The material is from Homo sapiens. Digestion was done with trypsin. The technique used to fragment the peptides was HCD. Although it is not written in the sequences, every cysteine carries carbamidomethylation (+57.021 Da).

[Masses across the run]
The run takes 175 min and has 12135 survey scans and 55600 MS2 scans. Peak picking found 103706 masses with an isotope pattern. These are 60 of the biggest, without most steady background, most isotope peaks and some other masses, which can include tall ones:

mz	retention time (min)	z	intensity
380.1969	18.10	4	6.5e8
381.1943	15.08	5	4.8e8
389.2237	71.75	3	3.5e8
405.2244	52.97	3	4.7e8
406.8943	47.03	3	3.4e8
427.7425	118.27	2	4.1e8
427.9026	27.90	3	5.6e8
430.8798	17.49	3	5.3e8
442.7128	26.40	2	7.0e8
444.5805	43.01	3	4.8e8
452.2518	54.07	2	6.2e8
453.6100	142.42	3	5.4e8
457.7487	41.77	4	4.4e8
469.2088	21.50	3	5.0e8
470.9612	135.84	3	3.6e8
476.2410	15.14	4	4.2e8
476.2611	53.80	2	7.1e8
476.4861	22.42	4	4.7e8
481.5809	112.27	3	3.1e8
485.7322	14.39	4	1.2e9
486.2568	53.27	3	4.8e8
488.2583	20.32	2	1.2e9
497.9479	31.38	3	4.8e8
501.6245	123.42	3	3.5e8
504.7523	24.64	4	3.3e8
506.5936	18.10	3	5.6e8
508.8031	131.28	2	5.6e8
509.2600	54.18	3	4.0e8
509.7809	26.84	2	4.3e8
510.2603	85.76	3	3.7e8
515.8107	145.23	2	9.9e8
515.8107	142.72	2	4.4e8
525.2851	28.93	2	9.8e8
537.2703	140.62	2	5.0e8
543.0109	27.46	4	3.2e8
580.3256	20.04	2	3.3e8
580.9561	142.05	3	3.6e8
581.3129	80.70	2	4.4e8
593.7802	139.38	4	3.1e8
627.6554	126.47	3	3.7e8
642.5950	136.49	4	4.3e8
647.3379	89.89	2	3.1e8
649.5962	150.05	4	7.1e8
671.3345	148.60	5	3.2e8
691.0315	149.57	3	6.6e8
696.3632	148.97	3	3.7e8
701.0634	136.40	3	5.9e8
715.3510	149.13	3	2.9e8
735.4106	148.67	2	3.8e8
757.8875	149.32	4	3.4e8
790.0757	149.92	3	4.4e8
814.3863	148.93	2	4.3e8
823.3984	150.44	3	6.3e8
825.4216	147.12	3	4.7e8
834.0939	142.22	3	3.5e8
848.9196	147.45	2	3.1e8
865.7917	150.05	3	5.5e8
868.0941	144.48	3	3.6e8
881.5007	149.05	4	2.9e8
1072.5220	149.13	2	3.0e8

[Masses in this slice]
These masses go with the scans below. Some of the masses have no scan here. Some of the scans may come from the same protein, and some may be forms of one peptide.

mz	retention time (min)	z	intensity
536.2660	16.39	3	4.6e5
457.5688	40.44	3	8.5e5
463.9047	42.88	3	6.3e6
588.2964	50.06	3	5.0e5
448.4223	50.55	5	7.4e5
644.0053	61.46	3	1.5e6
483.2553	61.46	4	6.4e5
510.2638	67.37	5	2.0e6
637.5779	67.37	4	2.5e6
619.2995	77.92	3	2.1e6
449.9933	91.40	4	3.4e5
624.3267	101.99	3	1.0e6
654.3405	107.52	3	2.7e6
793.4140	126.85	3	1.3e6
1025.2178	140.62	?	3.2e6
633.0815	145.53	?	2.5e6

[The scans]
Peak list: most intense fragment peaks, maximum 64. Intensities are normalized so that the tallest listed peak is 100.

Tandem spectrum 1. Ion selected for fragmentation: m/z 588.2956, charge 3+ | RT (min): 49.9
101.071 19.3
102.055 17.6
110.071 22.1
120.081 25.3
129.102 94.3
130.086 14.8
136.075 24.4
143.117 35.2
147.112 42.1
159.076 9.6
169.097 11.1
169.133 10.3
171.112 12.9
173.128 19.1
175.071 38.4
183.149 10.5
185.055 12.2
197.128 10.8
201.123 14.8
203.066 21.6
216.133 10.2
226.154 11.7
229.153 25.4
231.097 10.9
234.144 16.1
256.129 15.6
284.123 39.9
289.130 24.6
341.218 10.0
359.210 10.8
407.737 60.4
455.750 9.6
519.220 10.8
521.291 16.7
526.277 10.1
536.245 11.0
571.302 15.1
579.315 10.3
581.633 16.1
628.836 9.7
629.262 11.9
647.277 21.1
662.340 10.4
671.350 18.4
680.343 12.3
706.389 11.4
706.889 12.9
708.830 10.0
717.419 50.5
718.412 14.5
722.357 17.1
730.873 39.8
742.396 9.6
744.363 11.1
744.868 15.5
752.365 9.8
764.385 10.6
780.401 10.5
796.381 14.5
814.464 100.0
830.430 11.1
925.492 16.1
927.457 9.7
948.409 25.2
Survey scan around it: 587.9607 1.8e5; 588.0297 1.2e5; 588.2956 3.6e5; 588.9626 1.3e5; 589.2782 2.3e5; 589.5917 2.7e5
Best hit: DSVTECKQPPVSSLSK isolated at M+1 [99%]
Source protein: A-kinase anchor protein SPHKAP (SPHKAP, Q2M3C7)
Ions assigned: y8 814.464; y1-H2O 129.102; y8(2+) 407.737; y1 147.112; b3-H2O 284.123; y13(2+) 730.873; a2 175.071; b8 948.409; int CK 289.130; b2 203.066; immonium Q 101.071; int VT-CO 173.128; immonium E 102.055; y13-NH3(2+) 722.357; y5 521.291; y2 234.144; y9-NH3 925.492; y1-NH3 130.086; int VT 201.123; y12(2+) 680.343; b2-H2O 185.055; int TE 231.097; int PV 197.128; y7(2+) 359.210; int TECK 519.220; y14(2+) 780.401; int PV-CO 169.133; y2-H2O 216.133

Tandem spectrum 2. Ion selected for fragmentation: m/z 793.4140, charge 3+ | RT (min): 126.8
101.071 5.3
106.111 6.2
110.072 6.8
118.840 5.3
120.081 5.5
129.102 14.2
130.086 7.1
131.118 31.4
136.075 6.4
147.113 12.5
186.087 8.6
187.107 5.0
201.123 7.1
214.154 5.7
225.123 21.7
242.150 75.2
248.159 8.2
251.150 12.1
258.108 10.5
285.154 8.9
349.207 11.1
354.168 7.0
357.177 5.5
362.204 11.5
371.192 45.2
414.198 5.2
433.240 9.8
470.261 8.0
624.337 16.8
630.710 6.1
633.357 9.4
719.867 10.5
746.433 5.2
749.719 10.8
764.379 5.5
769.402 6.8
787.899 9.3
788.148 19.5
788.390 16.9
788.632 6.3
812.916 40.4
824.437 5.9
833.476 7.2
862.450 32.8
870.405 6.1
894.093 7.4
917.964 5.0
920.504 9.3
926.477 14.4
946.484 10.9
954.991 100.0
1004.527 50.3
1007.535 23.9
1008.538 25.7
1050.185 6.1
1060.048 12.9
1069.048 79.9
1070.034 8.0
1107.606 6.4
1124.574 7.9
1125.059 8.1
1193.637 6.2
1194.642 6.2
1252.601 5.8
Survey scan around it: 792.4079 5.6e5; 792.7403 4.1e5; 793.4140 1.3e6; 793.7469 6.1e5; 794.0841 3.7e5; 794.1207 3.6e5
Best hit: LQEVGQVSVSLQRASGDFQTTK [99%]
Source protein: Integrin alpha-V (ITGAV, P06756)
Ions assigned: y18(2+) 954.991; y20(2+) 1069.048; b2 242.150; y19(2+) 1004.527; b3 371.192; y15(2+) 812.916; y16(2+) 862.450; b2-NH3 225.123; y5 624.337; y17(2+) 926.477; y1-H2O 129.102; y20-H2O(2+) 1060.048; y1 147.113; y3 349.207; y18-NH3(2+) 946.484; int QE 258.108; y13(2+) 719.867; int VGQ 285.154; int GQ 186.087; y2 248.159; b4 470.261; y1-NH3 130.086; int SL 201.123; b3-NH3 354.168; y14(2+) 769.402; a2 214.154; int QEV 357.177; immonium F 120.081; immonium Q 101.071; int QEVG 414.198; y17-NH3(2+) 917.964; int VS 187.107

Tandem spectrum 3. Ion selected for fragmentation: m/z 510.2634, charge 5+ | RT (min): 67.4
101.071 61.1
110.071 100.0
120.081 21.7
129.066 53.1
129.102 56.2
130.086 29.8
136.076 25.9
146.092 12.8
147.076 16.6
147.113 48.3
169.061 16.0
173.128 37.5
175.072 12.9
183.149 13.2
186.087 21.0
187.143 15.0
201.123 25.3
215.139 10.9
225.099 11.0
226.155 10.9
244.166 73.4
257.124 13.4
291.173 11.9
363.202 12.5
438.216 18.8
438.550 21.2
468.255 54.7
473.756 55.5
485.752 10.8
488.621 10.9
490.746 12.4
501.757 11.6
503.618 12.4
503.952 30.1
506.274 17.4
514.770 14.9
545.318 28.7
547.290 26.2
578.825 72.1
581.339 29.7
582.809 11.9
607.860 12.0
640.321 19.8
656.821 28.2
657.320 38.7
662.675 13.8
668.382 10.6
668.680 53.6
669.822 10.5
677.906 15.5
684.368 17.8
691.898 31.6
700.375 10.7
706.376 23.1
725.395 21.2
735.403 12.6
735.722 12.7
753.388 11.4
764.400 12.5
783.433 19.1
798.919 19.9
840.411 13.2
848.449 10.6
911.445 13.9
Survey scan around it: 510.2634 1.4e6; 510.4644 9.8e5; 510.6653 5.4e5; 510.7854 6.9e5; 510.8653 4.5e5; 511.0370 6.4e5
Best hit: AGQSSLGGGHVSERTVIADGSLSHPK [99%]
Source protein: Isoform 6 of PALM2-AKAP2 fusion protein (PALM2AKAP2, Q9Y2D5-8) (or a close relative)
Ions assigned: immonium H 110.071; y2 244.166; a2 101.071; y1-H2O 129.102; y4 468.255; y20(3+) 668.680; b2 129.066; y1 147.113; int SL-CO 173.128; y1-NH3 130.086; y5 581.339; int SL 201.123; y21(3+) 706.376; y7 725.395; int GQ 186.087; y15(2+) 798.919; int SS-CO 147.076; b3 257.124; y8 840.411; int SS 175.072; y7(2+) 363.202; y23(3+) 764.400; y5(2+) 291.173; int SH 225.099; y2-H2O 226.155; y16(2+) 848.449

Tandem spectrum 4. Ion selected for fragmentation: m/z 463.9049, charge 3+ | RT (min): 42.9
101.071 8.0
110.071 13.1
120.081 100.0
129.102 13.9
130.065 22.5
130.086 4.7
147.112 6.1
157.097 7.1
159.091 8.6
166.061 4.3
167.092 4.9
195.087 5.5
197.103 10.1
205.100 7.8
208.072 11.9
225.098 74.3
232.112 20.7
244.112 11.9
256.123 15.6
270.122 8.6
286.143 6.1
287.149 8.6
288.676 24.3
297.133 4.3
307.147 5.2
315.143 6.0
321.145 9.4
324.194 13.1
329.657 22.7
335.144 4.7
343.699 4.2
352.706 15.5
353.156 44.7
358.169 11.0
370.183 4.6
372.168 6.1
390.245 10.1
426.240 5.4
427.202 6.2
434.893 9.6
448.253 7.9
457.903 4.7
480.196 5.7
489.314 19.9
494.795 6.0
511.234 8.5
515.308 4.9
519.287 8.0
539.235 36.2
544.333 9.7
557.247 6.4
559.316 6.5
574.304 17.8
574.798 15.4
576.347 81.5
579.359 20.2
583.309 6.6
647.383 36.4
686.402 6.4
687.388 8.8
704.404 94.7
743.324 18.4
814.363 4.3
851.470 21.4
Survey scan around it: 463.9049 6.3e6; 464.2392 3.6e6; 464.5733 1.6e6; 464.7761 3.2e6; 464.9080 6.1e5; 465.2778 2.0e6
Best hit: SHQWFGASVRSK [99%]
Source protein: Integrin alpha-V (ITGAV, P06756)
Ions assigned: immonium F 120.081; y7 704.404; y5 576.347; b2 225.098; b3 353.156; y6 647.383; b4 539.235; y5(2+) 288.676; y8 851.470; y4 489.314; b6 743.324; y10-H2O(2+) 574.304; y7(2+) 352.706; y10-NH3(2+) 574.798; y1-H2O 129.102; immonium H 110.071; y6(2+) 324.194; y3 390.245; a2 197.103; y11(3+) 434.893; int QW-CO 287.149; immonium W 159.091; b4(2+) 270.122; immonium Q 101.071; y10(2+) 583.309; y5-NH3 559.316; y1 147.112; b6(2+) 372.168; int QW 315.143; y8(2+) 426.240; y1-NH3 130.086; precursor-H2O(3+) 457.903; b3-H2O 335.144; b7 814.363; y7-H2O(2+) 343.699

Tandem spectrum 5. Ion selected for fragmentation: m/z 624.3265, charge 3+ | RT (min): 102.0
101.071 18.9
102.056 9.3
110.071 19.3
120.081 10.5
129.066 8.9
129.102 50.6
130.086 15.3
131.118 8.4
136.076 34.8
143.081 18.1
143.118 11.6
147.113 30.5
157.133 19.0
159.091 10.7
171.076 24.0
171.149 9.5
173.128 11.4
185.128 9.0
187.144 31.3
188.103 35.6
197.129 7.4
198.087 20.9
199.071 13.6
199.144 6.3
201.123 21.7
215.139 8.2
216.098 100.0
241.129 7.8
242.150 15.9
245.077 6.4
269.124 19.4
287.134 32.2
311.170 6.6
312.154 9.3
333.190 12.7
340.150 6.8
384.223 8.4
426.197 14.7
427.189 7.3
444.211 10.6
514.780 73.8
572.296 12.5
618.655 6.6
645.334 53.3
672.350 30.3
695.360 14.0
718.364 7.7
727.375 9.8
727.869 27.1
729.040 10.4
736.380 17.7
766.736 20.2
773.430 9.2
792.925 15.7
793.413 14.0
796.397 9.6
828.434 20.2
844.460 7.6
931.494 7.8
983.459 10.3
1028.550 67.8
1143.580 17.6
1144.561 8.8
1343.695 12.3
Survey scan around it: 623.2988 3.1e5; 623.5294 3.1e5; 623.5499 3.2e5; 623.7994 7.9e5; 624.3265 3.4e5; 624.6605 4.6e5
Best hit: NTALQSLDPSAKPSQWK [99%]
Source protein: A-kinase anchor protein SPHKAP (SPHKAP, Q2M3C7)
Ions assigned: b2 216.098; y9(2+) 514.780; y9 1028.550; y5 645.334; y1-H2O 129.102; a2 188.103; b3 287.134; y1 147.113; y12(2+) 672.350; y13-NH3(2+) 727.869; int SL 201.123; b2-H2O 198.087; y15(2+) 828.434; b3-H2O 269.124; int AL-CO 157.133; immonium Q 101.071; y13(2+) 736.380; y10 1143.580; int LQ 242.150; y14(2+) 792.925; y1-NH3 130.086; b2-NH3 199.071; y2 333.190; y10(2+) 572.296; y12 1343.695; int SL-CO 173.128; immonium W 159.091; int QSLD 444.211; y13-H2O(2+) 727.375; y6 773.430; int AL 185.128; int PSAK 384.223; y8 931.494; y7 844.460; precursor-NH3(3+) 618.655

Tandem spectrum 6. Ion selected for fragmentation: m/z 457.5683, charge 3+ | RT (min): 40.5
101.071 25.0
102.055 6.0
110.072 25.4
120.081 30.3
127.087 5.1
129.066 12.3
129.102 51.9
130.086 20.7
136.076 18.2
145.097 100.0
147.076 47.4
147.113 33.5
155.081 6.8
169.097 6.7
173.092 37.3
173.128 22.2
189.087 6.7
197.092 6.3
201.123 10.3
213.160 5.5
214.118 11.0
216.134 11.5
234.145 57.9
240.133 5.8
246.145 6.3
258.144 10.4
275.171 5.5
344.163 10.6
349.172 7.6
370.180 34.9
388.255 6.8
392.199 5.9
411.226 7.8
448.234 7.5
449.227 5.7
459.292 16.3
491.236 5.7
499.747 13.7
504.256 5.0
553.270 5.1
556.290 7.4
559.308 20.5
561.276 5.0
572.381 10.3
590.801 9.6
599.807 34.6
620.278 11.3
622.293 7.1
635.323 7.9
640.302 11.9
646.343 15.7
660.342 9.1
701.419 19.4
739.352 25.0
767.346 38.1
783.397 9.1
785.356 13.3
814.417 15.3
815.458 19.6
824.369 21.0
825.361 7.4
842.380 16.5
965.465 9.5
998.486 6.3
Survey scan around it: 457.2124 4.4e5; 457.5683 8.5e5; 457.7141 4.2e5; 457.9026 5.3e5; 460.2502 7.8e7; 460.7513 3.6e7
Best hit: TASLTNHSPLDSK [99%]
Source protein: A-kinase anchor protein SPHKAP (SPHKAP, Q2M3C7)
Ions assigned: a2 145.097; y2 234.145; y1-H2O 129.102; b2 173.092; y11(2+) 599.807; y1 147.113; immonium H 110.072; int SL-CO 173.128; y1-NH3 130.086; y5 559.308; y6 646.343; y9(2+) 499.747; y2-H2O 216.134; int SL 201.123; y11-H2O(2+) 590.801; y7 783.397; y12(2+) 635.323; y3 349.172; y10(2+) 556.290; b2-H2O 155.081; y9 998.486; y7(2+) 392.199; y8(2+) 449.227; y9-NH3(2+) 491.236

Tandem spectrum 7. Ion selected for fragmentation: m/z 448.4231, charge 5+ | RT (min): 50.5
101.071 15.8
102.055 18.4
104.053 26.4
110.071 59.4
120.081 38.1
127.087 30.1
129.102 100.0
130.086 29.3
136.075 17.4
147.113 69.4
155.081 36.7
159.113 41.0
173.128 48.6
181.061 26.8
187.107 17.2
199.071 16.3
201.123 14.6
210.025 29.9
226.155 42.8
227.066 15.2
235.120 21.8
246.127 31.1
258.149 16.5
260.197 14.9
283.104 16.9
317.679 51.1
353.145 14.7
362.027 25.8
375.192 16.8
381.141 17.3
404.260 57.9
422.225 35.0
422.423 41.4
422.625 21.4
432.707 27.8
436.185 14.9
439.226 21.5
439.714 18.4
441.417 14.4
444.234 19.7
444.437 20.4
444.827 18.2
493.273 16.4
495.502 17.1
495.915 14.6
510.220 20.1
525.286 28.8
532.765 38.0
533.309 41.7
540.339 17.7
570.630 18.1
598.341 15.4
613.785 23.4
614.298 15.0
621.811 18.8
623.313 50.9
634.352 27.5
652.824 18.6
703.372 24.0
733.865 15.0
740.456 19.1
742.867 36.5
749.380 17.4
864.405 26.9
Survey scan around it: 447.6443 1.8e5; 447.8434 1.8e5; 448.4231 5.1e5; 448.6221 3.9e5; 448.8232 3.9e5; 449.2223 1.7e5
Best hit: QDGPMPKPHSVSLN[Deamidated]DTETRK [90%]
Source protein: Vesicle-associated membrane protein-associated protein A (VAPA, Q9P0L0)
Ions assigned: y1-H2O 129.102; y1 147.113; immonium H 110.071; y3 404.260; y5(2+) 317.679; y4 533.309; y9(2+) 532.765; y13(2+) 742.867; y1-NH3 130.086; y7(2+) 432.707; y5 634.352; y7 864.405; immonium M 104.053; immonium E 102.055; y15(3+) 570.630; y6 749.380; b4-NH3 381.141; b3-H2O 283.104; y6(2+) 375.192; y4-H2O(2+) 258.149; a1 101.071; b2-NH3 227.066; y13-H2O(2+) 733.865

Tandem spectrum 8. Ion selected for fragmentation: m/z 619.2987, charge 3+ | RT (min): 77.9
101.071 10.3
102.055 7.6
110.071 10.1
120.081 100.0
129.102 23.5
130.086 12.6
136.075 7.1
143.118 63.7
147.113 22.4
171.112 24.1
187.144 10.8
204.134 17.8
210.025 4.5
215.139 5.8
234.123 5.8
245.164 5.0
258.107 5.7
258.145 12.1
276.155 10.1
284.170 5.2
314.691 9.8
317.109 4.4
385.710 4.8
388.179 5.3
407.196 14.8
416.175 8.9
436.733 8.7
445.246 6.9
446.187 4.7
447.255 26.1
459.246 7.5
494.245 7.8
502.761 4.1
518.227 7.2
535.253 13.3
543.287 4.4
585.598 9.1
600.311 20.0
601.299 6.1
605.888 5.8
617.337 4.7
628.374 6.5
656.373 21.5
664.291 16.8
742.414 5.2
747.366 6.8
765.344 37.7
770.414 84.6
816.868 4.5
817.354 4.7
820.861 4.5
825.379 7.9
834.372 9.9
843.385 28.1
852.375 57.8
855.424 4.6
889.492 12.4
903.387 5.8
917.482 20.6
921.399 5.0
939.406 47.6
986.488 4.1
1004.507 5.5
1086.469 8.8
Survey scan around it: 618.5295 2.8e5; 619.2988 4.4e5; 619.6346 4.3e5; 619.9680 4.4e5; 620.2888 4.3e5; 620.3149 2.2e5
Best hit: AVSRELNFSSTEQMEK [99%]
Source protein: Retinal rod rhodopsin-sensitive cGMP 3',5'-cyclic phosphodiesterase subunit delta (PDE6D, O43924)
Ions assigned: immonium F 120.081; b7 770.414; a2 143.118; y7 852.375; y8 939.406; y6 765.344; y14(2+) 843.385; b2 171.112; y1-H2O 129.102; y1 147.113; b6 656.373; b8 917.482; y5 664.291; y3 407.196; y4 535.253; y1-NH3 130.086; a8 889.492; b3 258.145; immonium Q 101.071; y2 276.155; y7-H2O 834.372; y9 1086.469; b9-NH3(2+) 494.245; immonium E 102.055; b8(2+) 459.246; y4-NH3 518.227; a6 628.374; int EQ 258.107; b9 1004.507; a7 742.414; y8-H2O 921.399; b7(2+) 385.710; int STEQ 446.187; b5 543.287; b9(2+) 502.761

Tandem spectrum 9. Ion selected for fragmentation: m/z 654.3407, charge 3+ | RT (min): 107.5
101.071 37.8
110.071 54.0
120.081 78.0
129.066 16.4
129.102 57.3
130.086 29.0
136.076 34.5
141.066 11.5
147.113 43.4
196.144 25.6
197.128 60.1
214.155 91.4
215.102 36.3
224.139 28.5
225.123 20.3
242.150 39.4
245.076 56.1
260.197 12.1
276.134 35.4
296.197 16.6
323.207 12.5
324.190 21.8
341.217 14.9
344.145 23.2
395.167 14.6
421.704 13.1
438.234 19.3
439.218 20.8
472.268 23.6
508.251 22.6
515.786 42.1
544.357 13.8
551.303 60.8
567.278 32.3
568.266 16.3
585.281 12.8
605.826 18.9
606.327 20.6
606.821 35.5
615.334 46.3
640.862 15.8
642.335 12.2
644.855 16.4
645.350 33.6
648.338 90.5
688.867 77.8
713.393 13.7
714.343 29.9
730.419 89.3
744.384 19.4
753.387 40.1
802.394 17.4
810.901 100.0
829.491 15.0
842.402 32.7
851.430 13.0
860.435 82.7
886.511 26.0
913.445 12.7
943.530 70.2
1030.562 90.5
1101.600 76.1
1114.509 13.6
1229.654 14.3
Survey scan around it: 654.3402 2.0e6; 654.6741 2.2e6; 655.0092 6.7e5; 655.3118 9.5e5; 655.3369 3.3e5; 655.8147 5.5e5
Best hit: QLVDEFQASGGVGERLQK [99%]
Source protein: Carnitine O-acetyltransferase (CRAT, P43155)
Ions assigned: y15(2+) 810.901; a2 214.155; precursor-H2O(3+) 648.338; y10 1030.562; y6 730.419; y16(2+) 860.435; immonium F 120.081; y13(2+) 688.867; y11 1101.600; y9 943.530; y11(2+) 551.303; y1-H2O 129.102; int DE 245.076; y12(2+) 615.334; y1 147.113; y10(2+) 515.786; y14(2+) 753.387; b2 242.150; a1 101.071; int VD 215.102; y12-NH3(2+) 606.821; int FQ 276.134; b7-H2O 842.402; b5-H2O 567.278; b6-H2O 714.343; y1-NH3 130.086; b2-H2O 224.139; y8 886.511; y9(2+) 472.268; int VDE 344.145; b3-NH3 324.190; b4-NH3 439.218; y12-H2O(2+) 606.327; b2-NH3 225.123; y14-H2O(2+) 744.384; b4-H2O 438.234; y15-NH3(2+) 802.394; b5-NH3 568.266; y7 829.491; b3 341.217; y12 1229.654; y4 544.357; y6-NH3 713.393; b11-H2O 1114.509; y16-H2O(2+) 851.430; b5 585.281; b8-H2O 913.445; b3-H2O 323.207

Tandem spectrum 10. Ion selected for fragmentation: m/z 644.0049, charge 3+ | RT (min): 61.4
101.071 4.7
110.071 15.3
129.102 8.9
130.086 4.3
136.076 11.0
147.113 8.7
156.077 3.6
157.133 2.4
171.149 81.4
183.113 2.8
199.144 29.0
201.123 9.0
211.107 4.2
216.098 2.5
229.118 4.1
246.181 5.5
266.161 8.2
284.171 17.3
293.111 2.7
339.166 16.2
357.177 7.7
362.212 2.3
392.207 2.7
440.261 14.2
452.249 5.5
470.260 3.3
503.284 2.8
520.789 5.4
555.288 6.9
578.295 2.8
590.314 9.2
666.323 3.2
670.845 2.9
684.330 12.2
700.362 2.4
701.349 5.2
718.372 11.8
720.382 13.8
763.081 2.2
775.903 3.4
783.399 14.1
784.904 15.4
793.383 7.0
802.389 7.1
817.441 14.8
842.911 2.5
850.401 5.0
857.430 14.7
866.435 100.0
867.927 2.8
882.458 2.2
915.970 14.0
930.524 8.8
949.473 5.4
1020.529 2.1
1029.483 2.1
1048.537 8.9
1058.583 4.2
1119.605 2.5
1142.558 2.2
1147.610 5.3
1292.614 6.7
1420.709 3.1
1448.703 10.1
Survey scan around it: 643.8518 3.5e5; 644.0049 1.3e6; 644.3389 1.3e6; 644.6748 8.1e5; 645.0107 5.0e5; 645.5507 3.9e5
Best hit: VVYEVRSGGTVVEN[Deamidated]GVHK [99%]
Source protein: Isoform 6 of PALM2-AKAP2 fusion protein (PALM2AKAP2, Q9Y2D5-8) (or a close relative)
Ions assigned: y16(2+) 866.435; a2 171.149; b2 199.144; y2 284.171; y15(2+) 784.904; immonium H 110.071; y16-H2O(2+) 857.430; y4 440.261; y7 783.399; y17(2+) 915.970; y14(2+) 720.382; y6 684.330; immonium Y 136.076; b5 590.314; int TV 201.123; y1-H2O 129.102; b10 1048.537; y1 147.113; y2-H2O 266.161; y5 555.288; b11 1147.610; y1-NH3 130.086; int EV-H2O 211.107; int EV 229.118; y15-H2O(2+) 775.903; y6-H2O 666.323; y13(2+) 670.845; int TV-H2O 183.113; y7(2+) 392.207; int YE 293.111; int GGT 216.098

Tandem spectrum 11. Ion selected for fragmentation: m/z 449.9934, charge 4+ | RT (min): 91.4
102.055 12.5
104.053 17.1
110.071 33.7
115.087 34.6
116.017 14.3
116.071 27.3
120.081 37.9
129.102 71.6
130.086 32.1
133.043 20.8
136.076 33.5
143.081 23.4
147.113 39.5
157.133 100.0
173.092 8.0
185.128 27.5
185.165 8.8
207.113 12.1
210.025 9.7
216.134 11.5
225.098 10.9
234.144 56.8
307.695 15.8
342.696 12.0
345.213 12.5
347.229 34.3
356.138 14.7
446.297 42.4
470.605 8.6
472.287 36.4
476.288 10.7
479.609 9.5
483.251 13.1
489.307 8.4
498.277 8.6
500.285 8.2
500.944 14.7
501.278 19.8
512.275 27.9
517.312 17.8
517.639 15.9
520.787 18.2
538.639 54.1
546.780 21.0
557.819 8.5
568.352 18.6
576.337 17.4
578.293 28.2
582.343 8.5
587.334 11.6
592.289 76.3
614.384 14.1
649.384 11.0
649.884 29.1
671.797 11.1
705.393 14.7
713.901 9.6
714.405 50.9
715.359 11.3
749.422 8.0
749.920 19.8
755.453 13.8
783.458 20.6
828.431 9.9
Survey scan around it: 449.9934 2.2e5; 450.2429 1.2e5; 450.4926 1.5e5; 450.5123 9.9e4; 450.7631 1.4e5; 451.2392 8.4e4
Best hit: MSHIVRLGECPAVLSK [90%]
Source protein: A-kinase anchor protein SPHKAP (SPHKAP, Q2M3C7)
Ions assigned: b10(2+) 592.289; y1-H2O 129.102; y2 234.144; y4 446.297; y1 147.113; y3 347.229; immonium H 110.071; y1-NH3 130.086; b9(2+) 512.275; immonium C(cam) 133.043; immonium M 104.053; y6(2+) 307.695; b3 356.138; y6 614.384; immonium E 102.055; y2-H2O 216.134

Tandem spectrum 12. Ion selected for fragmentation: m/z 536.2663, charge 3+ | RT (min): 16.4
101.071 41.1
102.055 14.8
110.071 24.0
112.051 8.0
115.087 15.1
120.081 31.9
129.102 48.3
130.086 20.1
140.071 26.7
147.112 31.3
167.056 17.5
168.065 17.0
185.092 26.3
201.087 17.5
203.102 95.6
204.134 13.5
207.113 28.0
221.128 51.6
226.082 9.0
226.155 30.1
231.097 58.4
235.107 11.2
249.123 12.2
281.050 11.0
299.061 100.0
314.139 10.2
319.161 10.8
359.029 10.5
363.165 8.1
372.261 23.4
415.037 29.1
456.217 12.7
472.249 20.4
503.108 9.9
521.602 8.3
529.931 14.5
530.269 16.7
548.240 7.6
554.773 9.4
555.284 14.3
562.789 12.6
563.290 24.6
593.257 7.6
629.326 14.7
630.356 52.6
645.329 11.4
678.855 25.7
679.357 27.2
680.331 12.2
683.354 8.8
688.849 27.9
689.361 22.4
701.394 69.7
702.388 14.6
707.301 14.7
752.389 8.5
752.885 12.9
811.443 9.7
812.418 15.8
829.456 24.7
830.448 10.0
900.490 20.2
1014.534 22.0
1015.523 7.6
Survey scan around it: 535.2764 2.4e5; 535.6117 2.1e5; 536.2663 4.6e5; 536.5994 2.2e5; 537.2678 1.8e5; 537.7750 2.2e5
Best hit: TESFQNAQAGSNPKK [99%]
Source protein: A-kinase anchor protein 1, mitochondrial (AKAP1, Q92667)
Ions assigned: a2 203.102; y7 701.394; b2 231.097; y6 630.356; y1-H2O 129.102; immonium Q 101.071; immonium F 120.081; y1 147.112; int PK 226.155; int SF-CO 207.113; y13(2+) 688.849; y8 829.456; y11-NH3(2+) 563.290; y3 372.261; y10 1014.534; y9 900.490; y1-NH3 130.086; y8-NH3 812.418; immonium E 102.055; b6 707.301; y11-H2O(2+) 562.789; y13-NH3(2+) 680.331; y12(2+) 645.329; int SF 235.107; y8-H2O 811.443; int SFQ 363.165; b5 593.257

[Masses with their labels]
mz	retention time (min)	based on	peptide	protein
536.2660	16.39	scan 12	TESFQNAQAGSNPKK	AKAP1
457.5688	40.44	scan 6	TASLTNHSPLDSK	SPHKAP
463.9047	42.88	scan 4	SHQWFGASVRSK	ITGAV
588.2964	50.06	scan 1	DSVTECKQPPVSSLSK isolated at M+1	SPHKAP
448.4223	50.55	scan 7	QDGPMPKPHSVSLN[Deamidated]DTETRK	VAPA
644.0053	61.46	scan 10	VVYEVRSGGTVVEN[Deamidated]GVHK	PALM2AKAP2 (or a close relative)
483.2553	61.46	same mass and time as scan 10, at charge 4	VVYEVRSGGTVVEN[Deamidated]GVHK	PALM2AKAP2 (or a close relative)
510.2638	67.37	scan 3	AGQSSLGGGHVSERTVIADGSLSHPK	PALM2AKAP2 (or a close relative)
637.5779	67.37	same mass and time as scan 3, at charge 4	AGQSSLGGGHVSERTVIADGSLSHPK	PALM2AKAP2 (or a close relative)
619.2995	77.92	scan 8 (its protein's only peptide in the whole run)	AVSRELNFSSTEQMEK	PDE6D (rests on one peptide)
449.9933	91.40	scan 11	MSHIVRLGECPAVLSK	SPHKAP
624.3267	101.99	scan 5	NTALQSLDPSAKPSQWK	SPHKAP
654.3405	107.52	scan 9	QLVDEFQASGGVGERLQK	CRAT
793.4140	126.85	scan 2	LQEVGQVSVSLQRASGDFQTTK	ITGAV
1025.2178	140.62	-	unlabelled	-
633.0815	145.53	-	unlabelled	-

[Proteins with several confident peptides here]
- Scans 1, 5, 6 and 11: 4 peptides of A-kinase anchor protein SPHKAP (SPHKAP, Q2M3C7). These scans cover residues 293-309, 724-739 and 1374-1402 of its 1700 residues.
- Scans 2 and 4: 2 peptides of Integrin alpha-V (ITGAV, P06756). These scans cover residues 120-131 and 339-360 of its 1048 residues.
- Scans 3 and 10: 2 peptides of Isoform 6 of PALM2-AKAP2 fusion protein (PALM2AKAP2, Q9Y2D5-8). These scans cover residues 210-227 and 240-265 of its 411 residues. Each could also come from a close relative.